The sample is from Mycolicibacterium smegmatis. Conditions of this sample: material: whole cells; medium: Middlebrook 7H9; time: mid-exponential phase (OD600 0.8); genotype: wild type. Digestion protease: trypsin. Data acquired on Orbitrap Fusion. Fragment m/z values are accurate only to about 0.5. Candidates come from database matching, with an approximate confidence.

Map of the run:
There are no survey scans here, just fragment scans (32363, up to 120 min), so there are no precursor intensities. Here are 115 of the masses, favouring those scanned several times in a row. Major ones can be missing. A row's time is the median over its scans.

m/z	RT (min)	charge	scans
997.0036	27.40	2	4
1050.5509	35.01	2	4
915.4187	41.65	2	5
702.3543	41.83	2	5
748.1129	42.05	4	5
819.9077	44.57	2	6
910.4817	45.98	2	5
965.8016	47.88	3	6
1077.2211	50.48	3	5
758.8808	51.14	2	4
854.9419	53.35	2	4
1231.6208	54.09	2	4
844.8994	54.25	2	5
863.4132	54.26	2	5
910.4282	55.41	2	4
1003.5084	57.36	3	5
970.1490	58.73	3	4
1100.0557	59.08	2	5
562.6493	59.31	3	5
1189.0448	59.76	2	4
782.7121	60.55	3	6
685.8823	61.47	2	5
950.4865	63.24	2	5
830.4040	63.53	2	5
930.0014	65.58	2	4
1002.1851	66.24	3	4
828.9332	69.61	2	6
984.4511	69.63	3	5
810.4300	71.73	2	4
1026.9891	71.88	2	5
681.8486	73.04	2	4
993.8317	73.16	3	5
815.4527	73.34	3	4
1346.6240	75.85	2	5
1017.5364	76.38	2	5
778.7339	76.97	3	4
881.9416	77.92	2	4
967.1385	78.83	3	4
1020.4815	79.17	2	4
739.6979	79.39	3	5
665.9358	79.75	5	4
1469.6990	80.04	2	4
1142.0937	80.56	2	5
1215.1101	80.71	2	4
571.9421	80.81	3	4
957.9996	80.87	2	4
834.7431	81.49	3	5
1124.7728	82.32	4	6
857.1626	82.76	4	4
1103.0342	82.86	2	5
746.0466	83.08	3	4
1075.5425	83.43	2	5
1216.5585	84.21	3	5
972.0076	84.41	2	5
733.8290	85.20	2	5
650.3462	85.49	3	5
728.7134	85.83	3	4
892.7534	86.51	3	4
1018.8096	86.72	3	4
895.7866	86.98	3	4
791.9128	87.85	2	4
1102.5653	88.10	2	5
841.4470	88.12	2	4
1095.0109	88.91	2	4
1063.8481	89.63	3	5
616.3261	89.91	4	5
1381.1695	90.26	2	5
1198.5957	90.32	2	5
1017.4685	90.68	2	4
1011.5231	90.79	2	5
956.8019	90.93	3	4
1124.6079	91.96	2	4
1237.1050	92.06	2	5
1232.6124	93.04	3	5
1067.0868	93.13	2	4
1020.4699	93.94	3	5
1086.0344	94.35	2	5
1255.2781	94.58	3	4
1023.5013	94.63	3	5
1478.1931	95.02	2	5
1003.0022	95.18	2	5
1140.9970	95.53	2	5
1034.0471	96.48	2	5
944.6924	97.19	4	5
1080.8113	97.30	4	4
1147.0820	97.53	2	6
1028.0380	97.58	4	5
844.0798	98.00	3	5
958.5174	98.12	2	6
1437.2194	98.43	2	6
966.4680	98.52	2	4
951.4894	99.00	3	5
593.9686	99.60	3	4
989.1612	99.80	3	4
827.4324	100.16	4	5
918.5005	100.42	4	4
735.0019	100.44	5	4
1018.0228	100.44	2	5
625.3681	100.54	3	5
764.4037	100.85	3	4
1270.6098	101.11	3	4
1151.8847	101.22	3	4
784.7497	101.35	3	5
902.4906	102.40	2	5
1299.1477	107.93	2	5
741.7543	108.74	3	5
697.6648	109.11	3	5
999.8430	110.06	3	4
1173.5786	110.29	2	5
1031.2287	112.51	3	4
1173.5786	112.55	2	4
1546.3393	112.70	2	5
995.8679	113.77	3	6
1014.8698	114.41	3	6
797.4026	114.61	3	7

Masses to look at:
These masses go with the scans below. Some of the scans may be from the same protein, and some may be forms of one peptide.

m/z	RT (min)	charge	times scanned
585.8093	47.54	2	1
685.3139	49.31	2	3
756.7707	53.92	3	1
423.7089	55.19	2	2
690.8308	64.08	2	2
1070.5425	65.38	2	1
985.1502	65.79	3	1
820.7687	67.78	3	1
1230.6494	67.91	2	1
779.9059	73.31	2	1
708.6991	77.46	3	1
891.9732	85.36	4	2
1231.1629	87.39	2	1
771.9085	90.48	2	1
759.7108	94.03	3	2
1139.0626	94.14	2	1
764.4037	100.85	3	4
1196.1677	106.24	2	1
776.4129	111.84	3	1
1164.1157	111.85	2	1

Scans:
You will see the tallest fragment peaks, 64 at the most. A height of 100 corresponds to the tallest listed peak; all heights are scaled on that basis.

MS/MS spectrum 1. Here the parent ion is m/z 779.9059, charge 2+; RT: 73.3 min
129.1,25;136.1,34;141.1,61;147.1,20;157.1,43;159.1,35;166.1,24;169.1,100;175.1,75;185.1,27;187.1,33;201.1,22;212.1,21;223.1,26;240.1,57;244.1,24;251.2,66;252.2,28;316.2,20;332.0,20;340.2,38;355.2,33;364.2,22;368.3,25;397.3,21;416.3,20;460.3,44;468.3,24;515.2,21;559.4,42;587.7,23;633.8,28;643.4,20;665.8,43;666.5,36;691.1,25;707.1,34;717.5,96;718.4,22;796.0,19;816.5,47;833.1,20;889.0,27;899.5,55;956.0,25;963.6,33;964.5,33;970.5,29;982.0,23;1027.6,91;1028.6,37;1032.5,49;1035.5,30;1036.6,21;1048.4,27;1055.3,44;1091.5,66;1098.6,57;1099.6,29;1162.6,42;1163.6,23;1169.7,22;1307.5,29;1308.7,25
Peak identities:
- y1, 175.1
- y3, 460.3
- y4, 559.4
- y6, 717.5
- y7, 816.5
- y8, 963.6
- y10, 1091.5
- y11, 1162.6
- y13(2+), 665.8
- b4, 397.3
- b5, 468.3
- y1-H2O, 157.1
- b2-NH3, 212.1
- a2, 201.1
- Imm-W, 159.1
- y6+i, 718.4
- y11+i, 1163.6
Call: LDPAAGAM[Oxidation]VSAVWVR
Chance of being right: 0.99

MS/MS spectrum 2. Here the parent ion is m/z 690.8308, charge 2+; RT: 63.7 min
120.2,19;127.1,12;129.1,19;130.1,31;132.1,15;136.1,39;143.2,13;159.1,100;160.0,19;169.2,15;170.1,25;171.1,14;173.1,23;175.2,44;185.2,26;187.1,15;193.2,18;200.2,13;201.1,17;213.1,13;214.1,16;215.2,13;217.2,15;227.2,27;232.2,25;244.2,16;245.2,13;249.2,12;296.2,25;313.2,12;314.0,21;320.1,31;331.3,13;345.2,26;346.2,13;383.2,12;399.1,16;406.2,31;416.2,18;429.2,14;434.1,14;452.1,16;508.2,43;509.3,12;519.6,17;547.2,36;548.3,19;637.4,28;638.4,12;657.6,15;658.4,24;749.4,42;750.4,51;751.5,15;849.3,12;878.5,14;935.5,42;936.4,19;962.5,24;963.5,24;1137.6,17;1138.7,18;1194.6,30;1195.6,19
Peak identities:
- y1, 175.2
- y2, 232.2
- y3, 345.2
- y4, 508.2
- y5, 637.4
- y6, 750.4
- y7, 878.5
- y8, 935.5
- y10, 1137.6
- y11, 1194.6
- b2, 244.2
- b3, 331.3
- y2-H2O, 214.1
- b3-H2O, 313.2
- Imm-Y, 136.1
- y4+i, 509.3
- y5+i, 638.4
- y6+i, 751.5
- y8+i, 936.4
- y11+i, 1195.6
Call: WGSDGQLEYLGR
Chance of being right: 0.99

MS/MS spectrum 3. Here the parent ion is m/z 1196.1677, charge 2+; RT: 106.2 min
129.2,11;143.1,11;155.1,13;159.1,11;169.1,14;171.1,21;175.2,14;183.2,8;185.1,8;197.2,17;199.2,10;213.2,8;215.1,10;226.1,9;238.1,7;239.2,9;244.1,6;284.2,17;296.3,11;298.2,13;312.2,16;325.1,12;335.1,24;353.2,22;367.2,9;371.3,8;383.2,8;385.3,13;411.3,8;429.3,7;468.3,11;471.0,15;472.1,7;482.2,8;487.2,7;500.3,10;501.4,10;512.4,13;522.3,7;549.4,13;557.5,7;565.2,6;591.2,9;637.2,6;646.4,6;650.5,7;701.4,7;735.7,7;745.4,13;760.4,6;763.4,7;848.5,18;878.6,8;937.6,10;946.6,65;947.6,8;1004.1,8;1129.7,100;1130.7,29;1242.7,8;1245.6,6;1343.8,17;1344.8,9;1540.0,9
Peak identities:
- y1, 175.2
- y4, 501.4
- y6, 701.4
- y7, 848.5
- y10, 1129.7
- y11, 1242.7
- y12, 1343.8
- y14, 1540.0
- y18(2+), 946.6
- y19(2+), 1004.1
- b2, 171.1
- b3, 284.2
- b4, 385.3
- b5, 500.3
- y18-H2O(2+), 937.6
- b4-H2O, 367.2
- b5-H2O, 482.2
- a2, 143.1
- y10+i, 1130.7
- y12+i, 1344.8
Call: AVLTDPGPTPVTIPALFAEQVVR
Chance of being right: 0.99

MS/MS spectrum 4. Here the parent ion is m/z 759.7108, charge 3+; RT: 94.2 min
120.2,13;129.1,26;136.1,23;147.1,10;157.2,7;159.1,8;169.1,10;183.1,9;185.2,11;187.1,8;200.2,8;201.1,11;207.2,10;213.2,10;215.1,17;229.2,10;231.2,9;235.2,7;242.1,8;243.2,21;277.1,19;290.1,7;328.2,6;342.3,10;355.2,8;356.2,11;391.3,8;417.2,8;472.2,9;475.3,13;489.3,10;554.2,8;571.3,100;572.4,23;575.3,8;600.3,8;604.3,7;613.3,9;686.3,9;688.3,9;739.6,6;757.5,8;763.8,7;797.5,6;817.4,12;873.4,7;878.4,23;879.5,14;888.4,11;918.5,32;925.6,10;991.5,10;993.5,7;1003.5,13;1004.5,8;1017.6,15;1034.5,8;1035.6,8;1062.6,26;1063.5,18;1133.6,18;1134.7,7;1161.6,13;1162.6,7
Peak identities:
- y2, 290.1
- y5, 571.3
- y6, 686.3
- y7, 757.5
- y8, 888.4
- y9, 1003.5
- y18(2+), 1017.6
- b4, 472.2
- b5, 600.3
- b7, 878.4
- b8, 991.5
- b9, 1062.6
- b10, 1161.6
- y1-H2O, 157.2
- a9, 1034.5
- Imm-Y, 136.1
- y5+i, 572.4
- b7+i, 879.5
- y9+i, 1004.5
- b9+i, 1063.5
- b10+i, 1162.6
Call: SRLDQYDLAVIDMADPAIDR
Chance of being right: 0.99

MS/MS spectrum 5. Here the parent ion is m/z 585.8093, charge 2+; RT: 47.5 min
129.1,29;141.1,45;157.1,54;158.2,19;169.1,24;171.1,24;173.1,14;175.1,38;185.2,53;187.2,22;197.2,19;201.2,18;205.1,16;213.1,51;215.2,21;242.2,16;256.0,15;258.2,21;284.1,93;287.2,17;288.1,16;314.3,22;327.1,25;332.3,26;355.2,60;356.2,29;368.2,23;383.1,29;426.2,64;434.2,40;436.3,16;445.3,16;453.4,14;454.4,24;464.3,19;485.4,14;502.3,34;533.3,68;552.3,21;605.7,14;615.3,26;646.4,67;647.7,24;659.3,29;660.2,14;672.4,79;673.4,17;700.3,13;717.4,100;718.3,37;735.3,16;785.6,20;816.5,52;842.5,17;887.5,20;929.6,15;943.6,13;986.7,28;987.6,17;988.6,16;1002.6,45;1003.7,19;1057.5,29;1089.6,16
Peak identities:
- y1, 175.1
- y4, 434.2
- y5, 533.3
- y6, 646.4
- y7, 717.4
- y8, 816.5
- y9, 887.5
- y10, 1002.6
- y10(2+), 502.3
- b2, 169.1
- b3, 284.1
- b4, 355.2
- y1-H2O, 157.1
- y7-NH3, 700.3
- b5-H2O, 436.3
- a2, 141.1
- a4, 327.1
- a5, 426.2
- y7+i, 718.3
- y10+i, 1003.7
Call: APDAVALVSGDR
Chance of being right: 0.99

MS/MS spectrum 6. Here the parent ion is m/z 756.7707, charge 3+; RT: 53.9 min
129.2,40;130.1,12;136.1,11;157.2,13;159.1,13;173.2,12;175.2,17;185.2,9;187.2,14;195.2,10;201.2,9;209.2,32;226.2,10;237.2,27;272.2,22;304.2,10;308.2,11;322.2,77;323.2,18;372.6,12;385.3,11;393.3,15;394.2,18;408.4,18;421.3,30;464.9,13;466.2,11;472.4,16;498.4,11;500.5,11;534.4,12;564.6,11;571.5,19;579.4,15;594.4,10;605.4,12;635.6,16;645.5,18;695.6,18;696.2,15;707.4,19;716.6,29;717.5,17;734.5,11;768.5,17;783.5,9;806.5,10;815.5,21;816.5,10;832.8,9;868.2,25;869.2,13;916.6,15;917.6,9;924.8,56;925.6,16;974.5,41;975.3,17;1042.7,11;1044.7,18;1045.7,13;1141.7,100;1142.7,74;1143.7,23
Peak identities:
- y1, 175.2
- y2, 272.2
- y3, 385.3
- y4, 498.4
- y5, 645.5
- y6, 716.6
- y7, 815.5
- y7(2+), 408.4
- y8, 916.6
- y10, 1044.7
- y11, 1141.7
- y11(2+), 571.5
- y12(2+), 635.6
- y16(2+), 832.8
- y17(2+), 868.2
- y17(3+), 579.4
- y18(2+), 924.8
- y19(2+), 974.5
- y20(2+), 1042.7
- b2, 185.2
- b3, 322.2
- b4, 421.3
- b5, 534.4
- b6, 605.4
- b7, 734.5
- b9(2+), 464.9
- b10(2+), 500.5
- b11(2+), 564.6
- b3-H2O, 304.2
- a4, 393.3
- a2 or y1-H2O, 157.2
- y6+i, 717.5
- y7+i, 816.5
- y8+i, 917.6
- y10+i, 1045.7
- y11+i, 1142.7
Call: LAHVLAEHGAKPGATVAFLIPR
Chance of being right: 0.99

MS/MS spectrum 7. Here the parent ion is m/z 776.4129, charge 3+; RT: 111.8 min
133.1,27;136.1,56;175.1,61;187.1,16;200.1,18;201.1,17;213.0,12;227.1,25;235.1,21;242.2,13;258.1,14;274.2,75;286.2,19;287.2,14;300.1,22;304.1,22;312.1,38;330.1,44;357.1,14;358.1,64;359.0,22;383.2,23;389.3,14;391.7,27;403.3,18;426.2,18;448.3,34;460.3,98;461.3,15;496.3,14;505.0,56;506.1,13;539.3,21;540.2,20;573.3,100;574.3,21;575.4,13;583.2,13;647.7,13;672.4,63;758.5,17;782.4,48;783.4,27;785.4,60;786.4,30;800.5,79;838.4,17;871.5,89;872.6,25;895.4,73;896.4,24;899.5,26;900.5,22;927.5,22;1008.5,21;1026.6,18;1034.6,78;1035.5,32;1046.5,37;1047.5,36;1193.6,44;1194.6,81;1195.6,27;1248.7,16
Peak identities:
- y1, 175.1
- y2, 304.1
- y3, 403.3
- y4, 460.3
- y5, 573.3
- y6, 672.4
- y7, 800.5
- y8, 871.5
- y9, 1034.6
- y11, 1248.7
- b4, 357.1
- b8, 782.4
- b9, 895.4
- b10, 1008.5
- b12, 1194.6
- b13(2+), 647.7
- y2-H2O, 286.2
- Imm-Y, 136.1
- y4+i, 461.3
- y5+i, 574.3
- y8+i, 872.6
- b9+i, 896.4
- y9+i, 1035.5
- b12+i, 1195.6
Call: APSTPAEQILADVYAQVLGVER
Chance of being right: 0.99

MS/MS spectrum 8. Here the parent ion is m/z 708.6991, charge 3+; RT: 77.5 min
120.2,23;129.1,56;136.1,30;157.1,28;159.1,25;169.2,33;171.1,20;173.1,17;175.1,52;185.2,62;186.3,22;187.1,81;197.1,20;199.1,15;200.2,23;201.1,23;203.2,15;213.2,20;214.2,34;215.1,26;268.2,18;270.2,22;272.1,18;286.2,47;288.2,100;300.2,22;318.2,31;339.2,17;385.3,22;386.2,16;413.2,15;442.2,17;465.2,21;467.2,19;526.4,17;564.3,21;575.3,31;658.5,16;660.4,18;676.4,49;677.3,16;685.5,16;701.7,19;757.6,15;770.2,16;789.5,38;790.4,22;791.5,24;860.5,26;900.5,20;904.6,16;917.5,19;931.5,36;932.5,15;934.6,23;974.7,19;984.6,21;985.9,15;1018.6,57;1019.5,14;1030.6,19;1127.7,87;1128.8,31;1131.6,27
Peak identities:
- y1, 175.1
- y2, 288.2
- y5, 575.3
- y6, 676.4
- y7, 789.5
- y8, 860.5
- y9, 931.5
- y10, 1030.6
- y11, 1127.7
- y11(2+), 564.3
- b2, 171.1
- b3, 318.2
- b4, 465.2
- y1-H2O, 157.1
- y2-H2O, 270.2
- y3-H2O, 385.3
- b3-H2O, 300.2
- Imm-F, 120.2
- y6+i, 677.3
- y7+i, 790.4
- y9+i, 932.5
- y11+i, 1128.8
Call: IGFM[Oxidation]MSDAKPVAALTTADLR
Chance of being right: 0.75
Other contenders: IGFMM[Oxidation]SDAKPVAALTTADLR, probability 0.25
Positional isomers that this scan does not fully resolve.

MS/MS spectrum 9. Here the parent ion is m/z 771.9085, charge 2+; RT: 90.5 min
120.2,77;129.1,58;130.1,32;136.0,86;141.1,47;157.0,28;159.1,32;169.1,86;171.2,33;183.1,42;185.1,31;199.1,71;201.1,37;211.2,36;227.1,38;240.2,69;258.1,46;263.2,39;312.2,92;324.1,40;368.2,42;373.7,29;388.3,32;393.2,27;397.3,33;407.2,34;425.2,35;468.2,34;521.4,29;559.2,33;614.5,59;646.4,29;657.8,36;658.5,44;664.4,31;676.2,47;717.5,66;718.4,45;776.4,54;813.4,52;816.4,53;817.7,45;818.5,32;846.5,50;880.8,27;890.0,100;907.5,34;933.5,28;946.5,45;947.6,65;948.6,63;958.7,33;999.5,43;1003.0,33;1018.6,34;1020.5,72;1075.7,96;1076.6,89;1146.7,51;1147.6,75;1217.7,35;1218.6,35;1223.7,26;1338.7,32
Compared with scan 1, this peptide measures about 15.99 Da lighter. The peaks in common include that scan's b4, b5, y6 and y7. Moved by the same mass: that scan's y8 to 947.6, y10 to 1075.7, y11 to 1146.7.
Peak identities:
- y6, 717.5
- y7, 816.4
- y8, 947.6
- y9, 1018.6
- y10, 1075.7
- y11, 1146.7
- y12, 1217.7
- b4, 397.3
- b5, 468.2
- y1-H2O, 157.0
- a2, 201.1
- Imm-W, 159.1
Call: LDPAAGAMVSAVWVR
Chance of being right: 0.99

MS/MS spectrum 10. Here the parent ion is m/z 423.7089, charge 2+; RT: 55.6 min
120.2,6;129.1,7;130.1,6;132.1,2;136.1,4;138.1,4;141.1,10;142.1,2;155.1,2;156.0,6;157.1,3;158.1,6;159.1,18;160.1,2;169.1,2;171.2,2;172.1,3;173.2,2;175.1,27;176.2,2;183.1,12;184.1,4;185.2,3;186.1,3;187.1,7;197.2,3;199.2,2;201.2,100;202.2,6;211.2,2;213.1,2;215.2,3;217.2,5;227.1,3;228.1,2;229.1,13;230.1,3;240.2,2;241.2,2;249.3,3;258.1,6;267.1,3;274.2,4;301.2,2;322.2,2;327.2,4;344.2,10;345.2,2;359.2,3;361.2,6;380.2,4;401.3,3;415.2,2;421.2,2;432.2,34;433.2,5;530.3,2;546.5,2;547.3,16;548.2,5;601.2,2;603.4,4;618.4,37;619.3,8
Peak identities:
- y1, 175.1
- y2, 361.2
- y3, 432.2
- y4, 547.3
- y5, 618.4
- b2, 229.1
- y1-NH3, 158.1
- y2-NH3, 344.2
- y5-NH3, 601.2
- b2-H2O, 211.2
- a2, 201.2
- Imm-W, 159.1
- y3+i, 433.2
- y4+i, 548.2
- y5+i, 619.3
Call: DLADAWR
Chance of being right: 0.99

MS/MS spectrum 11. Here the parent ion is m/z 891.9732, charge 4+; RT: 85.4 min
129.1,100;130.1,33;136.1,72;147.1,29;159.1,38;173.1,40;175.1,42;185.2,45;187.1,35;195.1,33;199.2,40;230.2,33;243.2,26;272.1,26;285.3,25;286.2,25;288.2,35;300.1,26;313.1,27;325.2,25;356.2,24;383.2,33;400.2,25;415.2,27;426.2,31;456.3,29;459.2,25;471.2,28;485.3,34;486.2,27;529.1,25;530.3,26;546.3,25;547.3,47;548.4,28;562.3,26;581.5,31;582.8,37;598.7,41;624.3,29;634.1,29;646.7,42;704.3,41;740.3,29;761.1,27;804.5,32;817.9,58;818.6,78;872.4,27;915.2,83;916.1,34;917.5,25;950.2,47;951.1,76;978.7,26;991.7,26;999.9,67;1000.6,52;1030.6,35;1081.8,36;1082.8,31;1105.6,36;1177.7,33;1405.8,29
Peak identities:
- y1, 175.1
- y5, 547.3
- y19(2+), 950.2
- y20(2+), 999.9
- b2, 300.1
- b3, 456.3
- b5, 624.3
- b5(2+), 313.1
- b10, 1105.6
- b12(2+), 646.7
- y5-NH3, 530.3
- a2, 272.1
- Imm-Y, 136.1
- Imm-W, 159.1
Call: WLRPAPEGVVGELYVAGHGVATGYIGRPDLTASR
Chance of being right: 0.90

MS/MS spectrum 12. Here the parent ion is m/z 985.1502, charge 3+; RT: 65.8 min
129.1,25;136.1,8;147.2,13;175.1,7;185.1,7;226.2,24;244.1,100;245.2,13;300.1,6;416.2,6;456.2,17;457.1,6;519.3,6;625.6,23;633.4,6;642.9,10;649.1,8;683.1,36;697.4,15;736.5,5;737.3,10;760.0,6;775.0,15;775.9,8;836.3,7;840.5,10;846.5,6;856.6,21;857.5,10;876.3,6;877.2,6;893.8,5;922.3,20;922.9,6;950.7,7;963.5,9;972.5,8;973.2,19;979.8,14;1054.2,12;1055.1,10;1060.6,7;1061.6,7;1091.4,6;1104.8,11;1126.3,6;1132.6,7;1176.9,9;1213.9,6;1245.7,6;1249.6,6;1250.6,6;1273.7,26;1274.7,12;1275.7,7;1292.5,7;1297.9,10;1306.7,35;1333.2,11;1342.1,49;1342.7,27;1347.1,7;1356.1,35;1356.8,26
Peak identities:
- y1, 147.2
- y2, 244.1
- b4, 456.2
- b10(2+), 519.3
- b12(2+), 625.6
- b13(2+), 683.1
- b15(2+), 775.0
- b16(2+), 856.6
- b17(2+), 922.3
- b18(2+), 972.5
- b19(2+), 1054.2
- b20(2+), 1104.8
- b22(2+), 1176.9
- b26(2+), 1356.1
- b18-H2O(2+), 963.5
- a1 or y1-H2O, 129.1
- a2 or y2-H2O, 226.2
- y26-H2O(2+) or y26-NH3(2+), 1342.1
- Imm-Y, 136.1
- b4+i, 457.1
Call: RPSDALSGPRPDDLAYMTYTSGTTGVPK
Chance of being right: 0.98

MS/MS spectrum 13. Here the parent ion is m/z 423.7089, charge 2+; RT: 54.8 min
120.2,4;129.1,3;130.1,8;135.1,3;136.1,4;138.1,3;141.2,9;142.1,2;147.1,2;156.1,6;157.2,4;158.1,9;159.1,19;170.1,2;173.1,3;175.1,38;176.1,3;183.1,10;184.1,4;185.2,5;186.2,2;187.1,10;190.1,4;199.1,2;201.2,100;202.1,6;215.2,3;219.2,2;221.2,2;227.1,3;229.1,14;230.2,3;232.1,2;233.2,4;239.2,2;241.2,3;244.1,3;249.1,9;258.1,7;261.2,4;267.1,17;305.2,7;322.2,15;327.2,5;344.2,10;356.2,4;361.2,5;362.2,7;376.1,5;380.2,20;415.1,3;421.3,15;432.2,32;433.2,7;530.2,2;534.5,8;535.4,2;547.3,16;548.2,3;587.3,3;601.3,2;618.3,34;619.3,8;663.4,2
Same precursor as scan 10. Shared peaks include scan 10's b2, y1, y2, y3, y4 and y5.
Peak identities:
- y1, 175.1
- y2, 361.2
- y3, 432.2
- y4, 547.3
- y5, 618.3
- b2, 229.1
- y1-NH3, 158.1
- y2-NH3, 344.2
- y4-NH3, 530.2
- y5-NH3, 601.3
- a2, 201.2
- Imm-W, 159.1
- y3+i, 433.2
- y4+i, 548.2
- y5+i, 619.3
Call: DLADAWR
Chance of being right: 0.99

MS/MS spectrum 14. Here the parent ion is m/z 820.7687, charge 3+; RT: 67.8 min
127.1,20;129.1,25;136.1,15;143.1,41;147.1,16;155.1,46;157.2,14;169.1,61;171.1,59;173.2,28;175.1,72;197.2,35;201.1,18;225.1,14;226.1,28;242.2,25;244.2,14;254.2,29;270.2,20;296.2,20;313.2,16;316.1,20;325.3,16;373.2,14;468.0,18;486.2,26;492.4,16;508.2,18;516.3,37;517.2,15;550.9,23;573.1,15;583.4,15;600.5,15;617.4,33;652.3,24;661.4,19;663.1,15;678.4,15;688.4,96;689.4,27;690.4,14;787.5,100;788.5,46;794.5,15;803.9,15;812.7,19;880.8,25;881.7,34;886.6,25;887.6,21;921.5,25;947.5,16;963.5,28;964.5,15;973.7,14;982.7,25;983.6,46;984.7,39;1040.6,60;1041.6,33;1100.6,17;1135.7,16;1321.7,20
Peak identities:
- y1, 175.1
- y4, 516.3
- y5, 617.4
- y6, 688.4
- y7, 787.5
- y8, 886.6
- y9, 983.6
- y9(2+), 492.4
- y10, 1040.6
- b2, 171.1
- b3, 270.2
- b10, 921.5
- b12, 1135.7
- b14, 1321.7
- b14(2+), 661.4
- y1-H2O, 157.2
- b14-H2O(2+), 652.3
- a2, 143.1
- a3, 242.2
- y4+i, 517.2
- y6+i, 689.4
- y7+i, 788.5
- y10+i, 1041.6
Call: VAVAAGESHVVDEGVGPVVATPIMR
Chance of being right: 0.99

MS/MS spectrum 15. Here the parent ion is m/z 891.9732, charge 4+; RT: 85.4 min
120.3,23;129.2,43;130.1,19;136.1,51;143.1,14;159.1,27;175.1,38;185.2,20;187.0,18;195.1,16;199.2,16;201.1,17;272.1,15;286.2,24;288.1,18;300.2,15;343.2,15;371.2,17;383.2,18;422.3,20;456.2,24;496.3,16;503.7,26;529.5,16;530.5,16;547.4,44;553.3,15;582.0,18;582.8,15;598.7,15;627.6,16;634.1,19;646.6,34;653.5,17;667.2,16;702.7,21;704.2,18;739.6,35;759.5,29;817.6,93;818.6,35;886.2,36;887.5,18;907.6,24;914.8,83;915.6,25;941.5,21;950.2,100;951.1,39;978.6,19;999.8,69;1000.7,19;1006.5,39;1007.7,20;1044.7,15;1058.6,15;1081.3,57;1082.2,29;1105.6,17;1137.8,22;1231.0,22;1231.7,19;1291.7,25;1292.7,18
Same precursor as scan 11 and at about the same time. Recurring here: scan 11's b2, b3, b10, b12(2+), y1, y5, y19(2+) and y20(2+).
Peak identities:
- y1, 175.1
- y5, 547.4
- y7, 759.5
- y12(2+), 653.5
- y14(2+), 739.6
- y16(2+), 817.6
- y17(2+), 886.2
- y18(2+), 914.8
- y19(2+), 950.2
- y20(2+), 999.8
- y21(2+), 1081.3
- y22(2+), 1137.8
- y24(2+), 1231.0
- b2, 300.2
- b3, 456.2
- b4, 553.3
- b8, 907.6
- b9, 1006.5
- b10, 1105.6
- b11(2+), 582.0
- b12, 1291.7
- b12(2+), 646.6
- a2, 272.1
- a9, 978.6
- b20(2+) or b30(3+), 1044.7
- Imm-Y, 136.1
- Imm-W, 159.1
- b9+i, 1007.7
- b12+i, 1292.7
Call: WLRPAPEGVVGELYVAGHGVATGYIGRPDLTASR
Chance of being right: 0.99

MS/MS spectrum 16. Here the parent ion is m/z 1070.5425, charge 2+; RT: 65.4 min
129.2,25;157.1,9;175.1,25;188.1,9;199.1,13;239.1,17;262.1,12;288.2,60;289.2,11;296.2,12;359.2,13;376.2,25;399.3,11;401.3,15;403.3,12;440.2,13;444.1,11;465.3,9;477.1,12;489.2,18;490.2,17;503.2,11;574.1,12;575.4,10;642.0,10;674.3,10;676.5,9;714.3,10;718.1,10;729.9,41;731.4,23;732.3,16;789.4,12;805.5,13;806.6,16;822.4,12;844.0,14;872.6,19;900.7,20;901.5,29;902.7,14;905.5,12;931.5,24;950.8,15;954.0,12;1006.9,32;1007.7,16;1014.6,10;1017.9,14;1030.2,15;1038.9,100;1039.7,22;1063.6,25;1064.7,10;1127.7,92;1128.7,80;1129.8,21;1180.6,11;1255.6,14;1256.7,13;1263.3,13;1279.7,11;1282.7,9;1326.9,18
Peak identities:
- y1, 175.1
- y2, 288.2
- y3, 403.3
- y5, 575.4
- y7, 789.4
- y9, 931.5
- y11, 1127.7
- y12, 1255.6
- b4, 465.3
- y1-H2O, 157.1
- b13(2+) or y6, 676.5
- y11+i, 1128.7
- y12+i, 1256.7
Call: IGFM[Oxidation]M[Oxidation]SDAKPVAALTTADLR
Chance of being right: 0.99

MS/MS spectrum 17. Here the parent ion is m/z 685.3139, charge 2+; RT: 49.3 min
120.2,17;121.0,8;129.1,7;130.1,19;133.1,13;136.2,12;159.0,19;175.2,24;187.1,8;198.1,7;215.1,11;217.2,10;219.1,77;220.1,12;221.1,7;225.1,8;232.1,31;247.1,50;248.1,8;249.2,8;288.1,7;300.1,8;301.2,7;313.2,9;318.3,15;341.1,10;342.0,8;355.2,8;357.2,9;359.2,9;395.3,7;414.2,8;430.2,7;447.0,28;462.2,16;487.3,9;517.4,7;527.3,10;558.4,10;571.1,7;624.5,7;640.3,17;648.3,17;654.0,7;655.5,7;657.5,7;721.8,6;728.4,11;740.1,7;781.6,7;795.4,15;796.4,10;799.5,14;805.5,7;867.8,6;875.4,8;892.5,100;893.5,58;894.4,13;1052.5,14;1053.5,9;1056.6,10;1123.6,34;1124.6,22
Peak identities:
- y1, 175.2
- y4, 462.2
- y6, 648.3
- y7, 795.4
- y8, 892.5
- y8(2+), 447.0
- y9, 1052.5
- y10, 1123.6
- b2, 247.1
- b3, 318.3
- y8-NH3, 875.4
- b3-H2O, 300.1
- a2, 219.1
- y7+i, 796.4
- y8+i, 893.5
- y9+i, 1053.5
- y10+i, 1124.6
Call: FVAC[Carbamidomethyl]PFGETGER
Chance of being right: 0.98

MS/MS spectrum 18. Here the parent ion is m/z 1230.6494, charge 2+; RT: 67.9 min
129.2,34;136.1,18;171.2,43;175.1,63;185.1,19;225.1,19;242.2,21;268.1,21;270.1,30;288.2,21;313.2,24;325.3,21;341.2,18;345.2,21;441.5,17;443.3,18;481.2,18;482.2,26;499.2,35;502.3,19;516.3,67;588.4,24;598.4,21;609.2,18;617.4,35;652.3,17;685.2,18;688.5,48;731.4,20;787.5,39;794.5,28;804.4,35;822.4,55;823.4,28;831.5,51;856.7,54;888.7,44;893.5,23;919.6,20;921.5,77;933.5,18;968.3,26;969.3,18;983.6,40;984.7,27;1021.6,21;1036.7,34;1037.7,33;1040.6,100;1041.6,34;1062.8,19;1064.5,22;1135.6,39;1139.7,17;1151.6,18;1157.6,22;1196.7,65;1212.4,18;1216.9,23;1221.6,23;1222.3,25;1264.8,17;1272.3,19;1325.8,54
The same neutral mass as scan 14, at another charge and at about the same time. Shared peaks include that scan's b12, y1, y4, y5, y6, y7, y9 and y10.
Peak identities:
- y1, 175.1
- y4, 516.3
- y5, 617.4
- y6, 688.5
- y7, 787.5
- y9, 983.6
- y10, 1040.6
- y11, 1139.7
- y12, 1196.7
- y13, 1325.8
- y17(2+), 888.7
- b2, 171.2
- b3, 270.1
- b4, 341.2
- b7, 598.4
- b9, 822.4
- b10, 921.5
- b12, 1135.6
- b22(2+), 1021.6
- y2-H2O, 288.2
- b9-H2O, 804.4
- a3, 242.2
- a4, 313.2
- a9, 794.5
- a10, 893.5
- precursor-H2O(2+), 1221.6
- b9+i, 823.4
- y9+i, 984.7
- y10+i, 1041.6
Call: VAVAAGESHVVDEGVGPVVATPIMR
Chance of being right: 0.99

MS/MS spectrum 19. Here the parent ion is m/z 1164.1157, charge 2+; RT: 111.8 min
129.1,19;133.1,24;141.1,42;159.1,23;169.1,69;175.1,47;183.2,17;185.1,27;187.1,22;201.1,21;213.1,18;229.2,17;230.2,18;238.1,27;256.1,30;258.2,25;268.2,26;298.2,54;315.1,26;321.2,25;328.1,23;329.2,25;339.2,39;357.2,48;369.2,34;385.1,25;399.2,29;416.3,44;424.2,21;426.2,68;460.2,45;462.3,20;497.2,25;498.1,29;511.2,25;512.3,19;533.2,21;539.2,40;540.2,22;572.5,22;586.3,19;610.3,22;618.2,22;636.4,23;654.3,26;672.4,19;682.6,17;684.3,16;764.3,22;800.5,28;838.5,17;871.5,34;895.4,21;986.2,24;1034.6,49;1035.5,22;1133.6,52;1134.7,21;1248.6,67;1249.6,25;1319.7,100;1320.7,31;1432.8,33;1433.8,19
The same neutral mass as scan 7, in a different charge state and at about the same time. The peaks in common include that scan's b9, y1, y4, y6, y7, y8, y9 and y11.
Peak identities:
- y1, 175.1
- y4, 460.2
- y6, 672.4
- y7, 800.5
- y8, 871.5
- y9, 1034.6
- y10, 1133.6
- y11, 1248.6
- y12, 1319.7
- y13, 1432.8
- y18(2+), 986.2
- b2, 169.1
- b3, 256.1
- b4, 357.2
- b7, 654.3
- b9, 895.4
- y3-H2O, 385.1
- b3-H2O, 238.1
- b4-H2O, 339.2
- b7-H2O, 636.4
- b8-H2O, 764.3
- a2, 141.1
- a4, 329.2
- a5, 426.2
- a6, 497.2
- y9+i, 1035.5
- y10+i, 1134.7
- y11+i, 1249.6
- y12+i, 1320.7
- y13+i, 1433.8
Call: APSTPAEQILADVYAQVLGVER
Chance of being right: 0.99

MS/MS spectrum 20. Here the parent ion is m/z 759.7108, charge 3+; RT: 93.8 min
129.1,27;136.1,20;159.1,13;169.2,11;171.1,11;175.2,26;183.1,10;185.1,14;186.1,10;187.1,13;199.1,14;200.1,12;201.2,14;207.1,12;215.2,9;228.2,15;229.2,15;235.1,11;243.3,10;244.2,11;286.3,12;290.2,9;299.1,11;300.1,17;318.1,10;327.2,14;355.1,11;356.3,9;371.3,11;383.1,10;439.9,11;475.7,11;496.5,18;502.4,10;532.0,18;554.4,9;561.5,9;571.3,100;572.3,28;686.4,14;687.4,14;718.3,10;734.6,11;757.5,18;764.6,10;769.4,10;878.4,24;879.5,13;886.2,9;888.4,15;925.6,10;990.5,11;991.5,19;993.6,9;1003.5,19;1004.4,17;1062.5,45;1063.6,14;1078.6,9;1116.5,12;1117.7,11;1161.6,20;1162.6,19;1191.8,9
The same precursor as scan 4 and at about the same time. Recurring here: that scan's b9, b10, y2, y5, y6, y7, y8 and y9.
Peak identities:
- y1, 175.2
- y2, 290.2
- y5, 571.3
- y5(2+), 286.3
- y6, 686.4
- y7, 757.5
- y8, 888.4
- y9, 1003.5
- y9(2+), 502.4
- y10, 1116.5
- b2, 244.2
- b7, 878.4
- b7(2+), 439.9
- b8, 991.5
- b8(2+), 496.5
- b9, 1062.5
- b9(2+), 532.0
- b10, 1161.6
- Imm-Y, 136.1
- y5+i, 572.3
- b7+i, 879.5
- b9+i, 1063.6
- y10+i, 1117.7
Call: SRLDQYDLAVIDMADPAIDR
Chance of being right: 0.99

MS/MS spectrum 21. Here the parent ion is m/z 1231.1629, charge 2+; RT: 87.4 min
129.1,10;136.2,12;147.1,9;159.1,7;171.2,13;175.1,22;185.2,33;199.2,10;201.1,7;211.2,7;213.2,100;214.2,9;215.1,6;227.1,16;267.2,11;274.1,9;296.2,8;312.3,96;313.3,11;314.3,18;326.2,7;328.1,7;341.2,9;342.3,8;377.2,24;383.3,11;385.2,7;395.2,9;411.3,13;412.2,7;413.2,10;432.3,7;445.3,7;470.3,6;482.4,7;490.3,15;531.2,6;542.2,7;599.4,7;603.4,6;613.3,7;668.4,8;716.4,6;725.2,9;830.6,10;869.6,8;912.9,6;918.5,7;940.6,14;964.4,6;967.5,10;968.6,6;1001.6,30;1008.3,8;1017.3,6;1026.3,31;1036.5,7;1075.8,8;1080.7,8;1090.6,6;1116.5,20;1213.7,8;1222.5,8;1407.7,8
Peak identities:
- y1, 147.1
- y3, 377.2
- y4, 490.3
- y5, 603.4
- y6, 716.4
- y7, 830.6
- y9, 1080.7
- y12, 1407.7
- y16(2+), 869.6
- y17(2+), 912.9
- y19(2+), 1026.3
- y20(2+), 1075.8
- b2, 213.2
- b3, 312.3
- b4, 411.3
- y1-H2O, 129.1
- b11-H2O, 1036.5
- a2, 185.2
- a4, 383.3
- y8 or b10, 967.5
Call: LVVVPESVGSSPDDLHNLLITEK
Chance of being right: 0.99

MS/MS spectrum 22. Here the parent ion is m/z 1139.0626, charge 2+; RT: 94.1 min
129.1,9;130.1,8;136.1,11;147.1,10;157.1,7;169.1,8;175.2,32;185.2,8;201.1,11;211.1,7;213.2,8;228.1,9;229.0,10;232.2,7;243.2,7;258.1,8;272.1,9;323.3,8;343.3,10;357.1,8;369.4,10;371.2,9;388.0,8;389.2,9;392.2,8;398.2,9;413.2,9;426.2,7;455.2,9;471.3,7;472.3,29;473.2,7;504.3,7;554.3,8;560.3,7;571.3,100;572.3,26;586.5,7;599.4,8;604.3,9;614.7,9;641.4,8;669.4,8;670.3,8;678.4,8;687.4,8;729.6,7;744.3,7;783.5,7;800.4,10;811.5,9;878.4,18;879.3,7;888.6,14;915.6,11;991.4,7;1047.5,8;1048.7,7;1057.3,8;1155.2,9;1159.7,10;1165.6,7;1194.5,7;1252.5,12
Same neutral mass as scan 4, in a different charge state and at about the same time. Shared peaks include scan 4's b4, b7, b8, y5 and y8.
Peak identities:
- y1, 175.2
- y5, 571.3
- y8, 888.6
- b3, 357.1
- b4, 472.3
- b7, 878.4
- b8, 991.4
- y1-H2O, 157.1
- y2-H2O, 272.1
- y5-NH3, 554.3
- y6-NH3, 669.4
- y11-H2O(2+), 599.4
- b4-NH3, 455.2
- Imm-Y, 136.1
- b4+i, 473.2
- y5+i, 572.3
- b7+i, 879.3
Call: SRLDQYDLAVIDMADPAIDR
Chance of being right: 0.90

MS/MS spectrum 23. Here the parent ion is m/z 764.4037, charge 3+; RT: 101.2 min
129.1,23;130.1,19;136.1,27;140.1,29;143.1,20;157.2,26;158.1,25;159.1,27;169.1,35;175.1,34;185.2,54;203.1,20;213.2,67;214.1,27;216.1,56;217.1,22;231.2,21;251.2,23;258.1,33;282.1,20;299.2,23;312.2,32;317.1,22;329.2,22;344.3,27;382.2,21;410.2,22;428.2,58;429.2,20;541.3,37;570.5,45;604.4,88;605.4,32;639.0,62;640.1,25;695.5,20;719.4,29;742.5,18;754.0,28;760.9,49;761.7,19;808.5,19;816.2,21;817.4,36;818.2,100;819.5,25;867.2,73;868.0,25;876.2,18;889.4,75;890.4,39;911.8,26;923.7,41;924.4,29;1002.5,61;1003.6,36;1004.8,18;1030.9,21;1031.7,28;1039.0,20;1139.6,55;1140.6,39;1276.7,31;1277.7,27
Peak identities:
- y1, 175.1
- y5, 604.4
- y6, 719.4
- y7, 818.2
- y8, 889.4
- y9, 1002.5
- y10, 1139.6
- y10(2+), 570.5
- y11, 1276.7
- y11(2+), 639.0
- y12(2+), 695.5
- y13(2+), 760.9
- y14(2+), 817.4
- y15(2+), 867.2
- y16(2+), 923.7
- y18(2+), 1030.9
- b2, 231.2
- y1-H2O, 157.2
- y2-NH3, 344.3
- y14-H2O(2+), 808.5
- b4-H2O, 428.2
- a2, 203.1
- Imm-W, 159.1
- b4-H2O+i, 429.2
- y5+i, 605.4
- y8+i, 890.4
- y9+i, 1003.6
- y10+i, 1140.6
- y11+i, 1277.7
Call: ETSQLVLMIHHLAVDGVSWR
Chance of being right: 0.99

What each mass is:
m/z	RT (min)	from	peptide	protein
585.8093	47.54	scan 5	APDAVALVSGDR	mps2
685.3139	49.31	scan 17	FVAC[Carbamidomethyl]PFGETGER	mps2
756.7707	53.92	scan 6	LAHVLAEHGAKPGATVAFLIPR	mps2
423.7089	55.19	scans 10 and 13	DLADAWR	mps2
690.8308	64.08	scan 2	WGSDGQLEYLGR	mps2
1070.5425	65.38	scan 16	IGFM[Oxidation]M[Oxidation]SDAKPVAALTTADLR	mps2
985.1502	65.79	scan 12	RPSDALSGPRPDDLAYMTYTSGTTGVPK	mps2
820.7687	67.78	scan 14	VAVAAGESHVVDEGVGPVVATPIMR	mps2
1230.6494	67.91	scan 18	VAVAAGESHVVDEGVGPVVATPIMR	mps2
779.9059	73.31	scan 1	LDPAAGAM[Oxidation]VSAVWVR	mps2
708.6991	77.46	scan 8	IGFM[Oxidation]MSDAKPVAALTTADLR (site uncertain)	mps2
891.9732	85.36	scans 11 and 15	WLRPAPEGVVGELYVAGHGVATGYIGRPDLTASR	mps2
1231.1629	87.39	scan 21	LVVVPESVGSSPDDLHNLLITEK	mps2
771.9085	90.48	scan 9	LDPAAGAMVSAVWVR	mps2
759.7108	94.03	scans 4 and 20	SRLDQYDLAVIDMADPAIDR	mps2
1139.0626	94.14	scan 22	SRLDQYDLAVIDMADPAIDR	mps2
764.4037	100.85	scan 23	ETSQLVLMIHHLAVDGVSWR	mps2
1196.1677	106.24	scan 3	AVLTDPGPTPVTIPALFAEQVVR	mps2
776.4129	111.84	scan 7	APSTPAEQILADVYAQVLGVER	mps2
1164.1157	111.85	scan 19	APSTPAEQILADVYAQVLGVER	mps2

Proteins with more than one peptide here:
- Scans 1, 2, 3, 4, 5, 6, 7, 8, 9, 10, 11, 12, 13, 14, 15, 16, 17, 18, 19, 20, 21, 22 and 23: 15 peptides of Linear gramicidin synthetase subunit D (mps2, Q3L891). These scans cover residues 31-65, 79-100, 130-197, 250-272, 360-405, 415-426, 533-554, 602-626, 717-751 and 797-803 of its 2559 residues.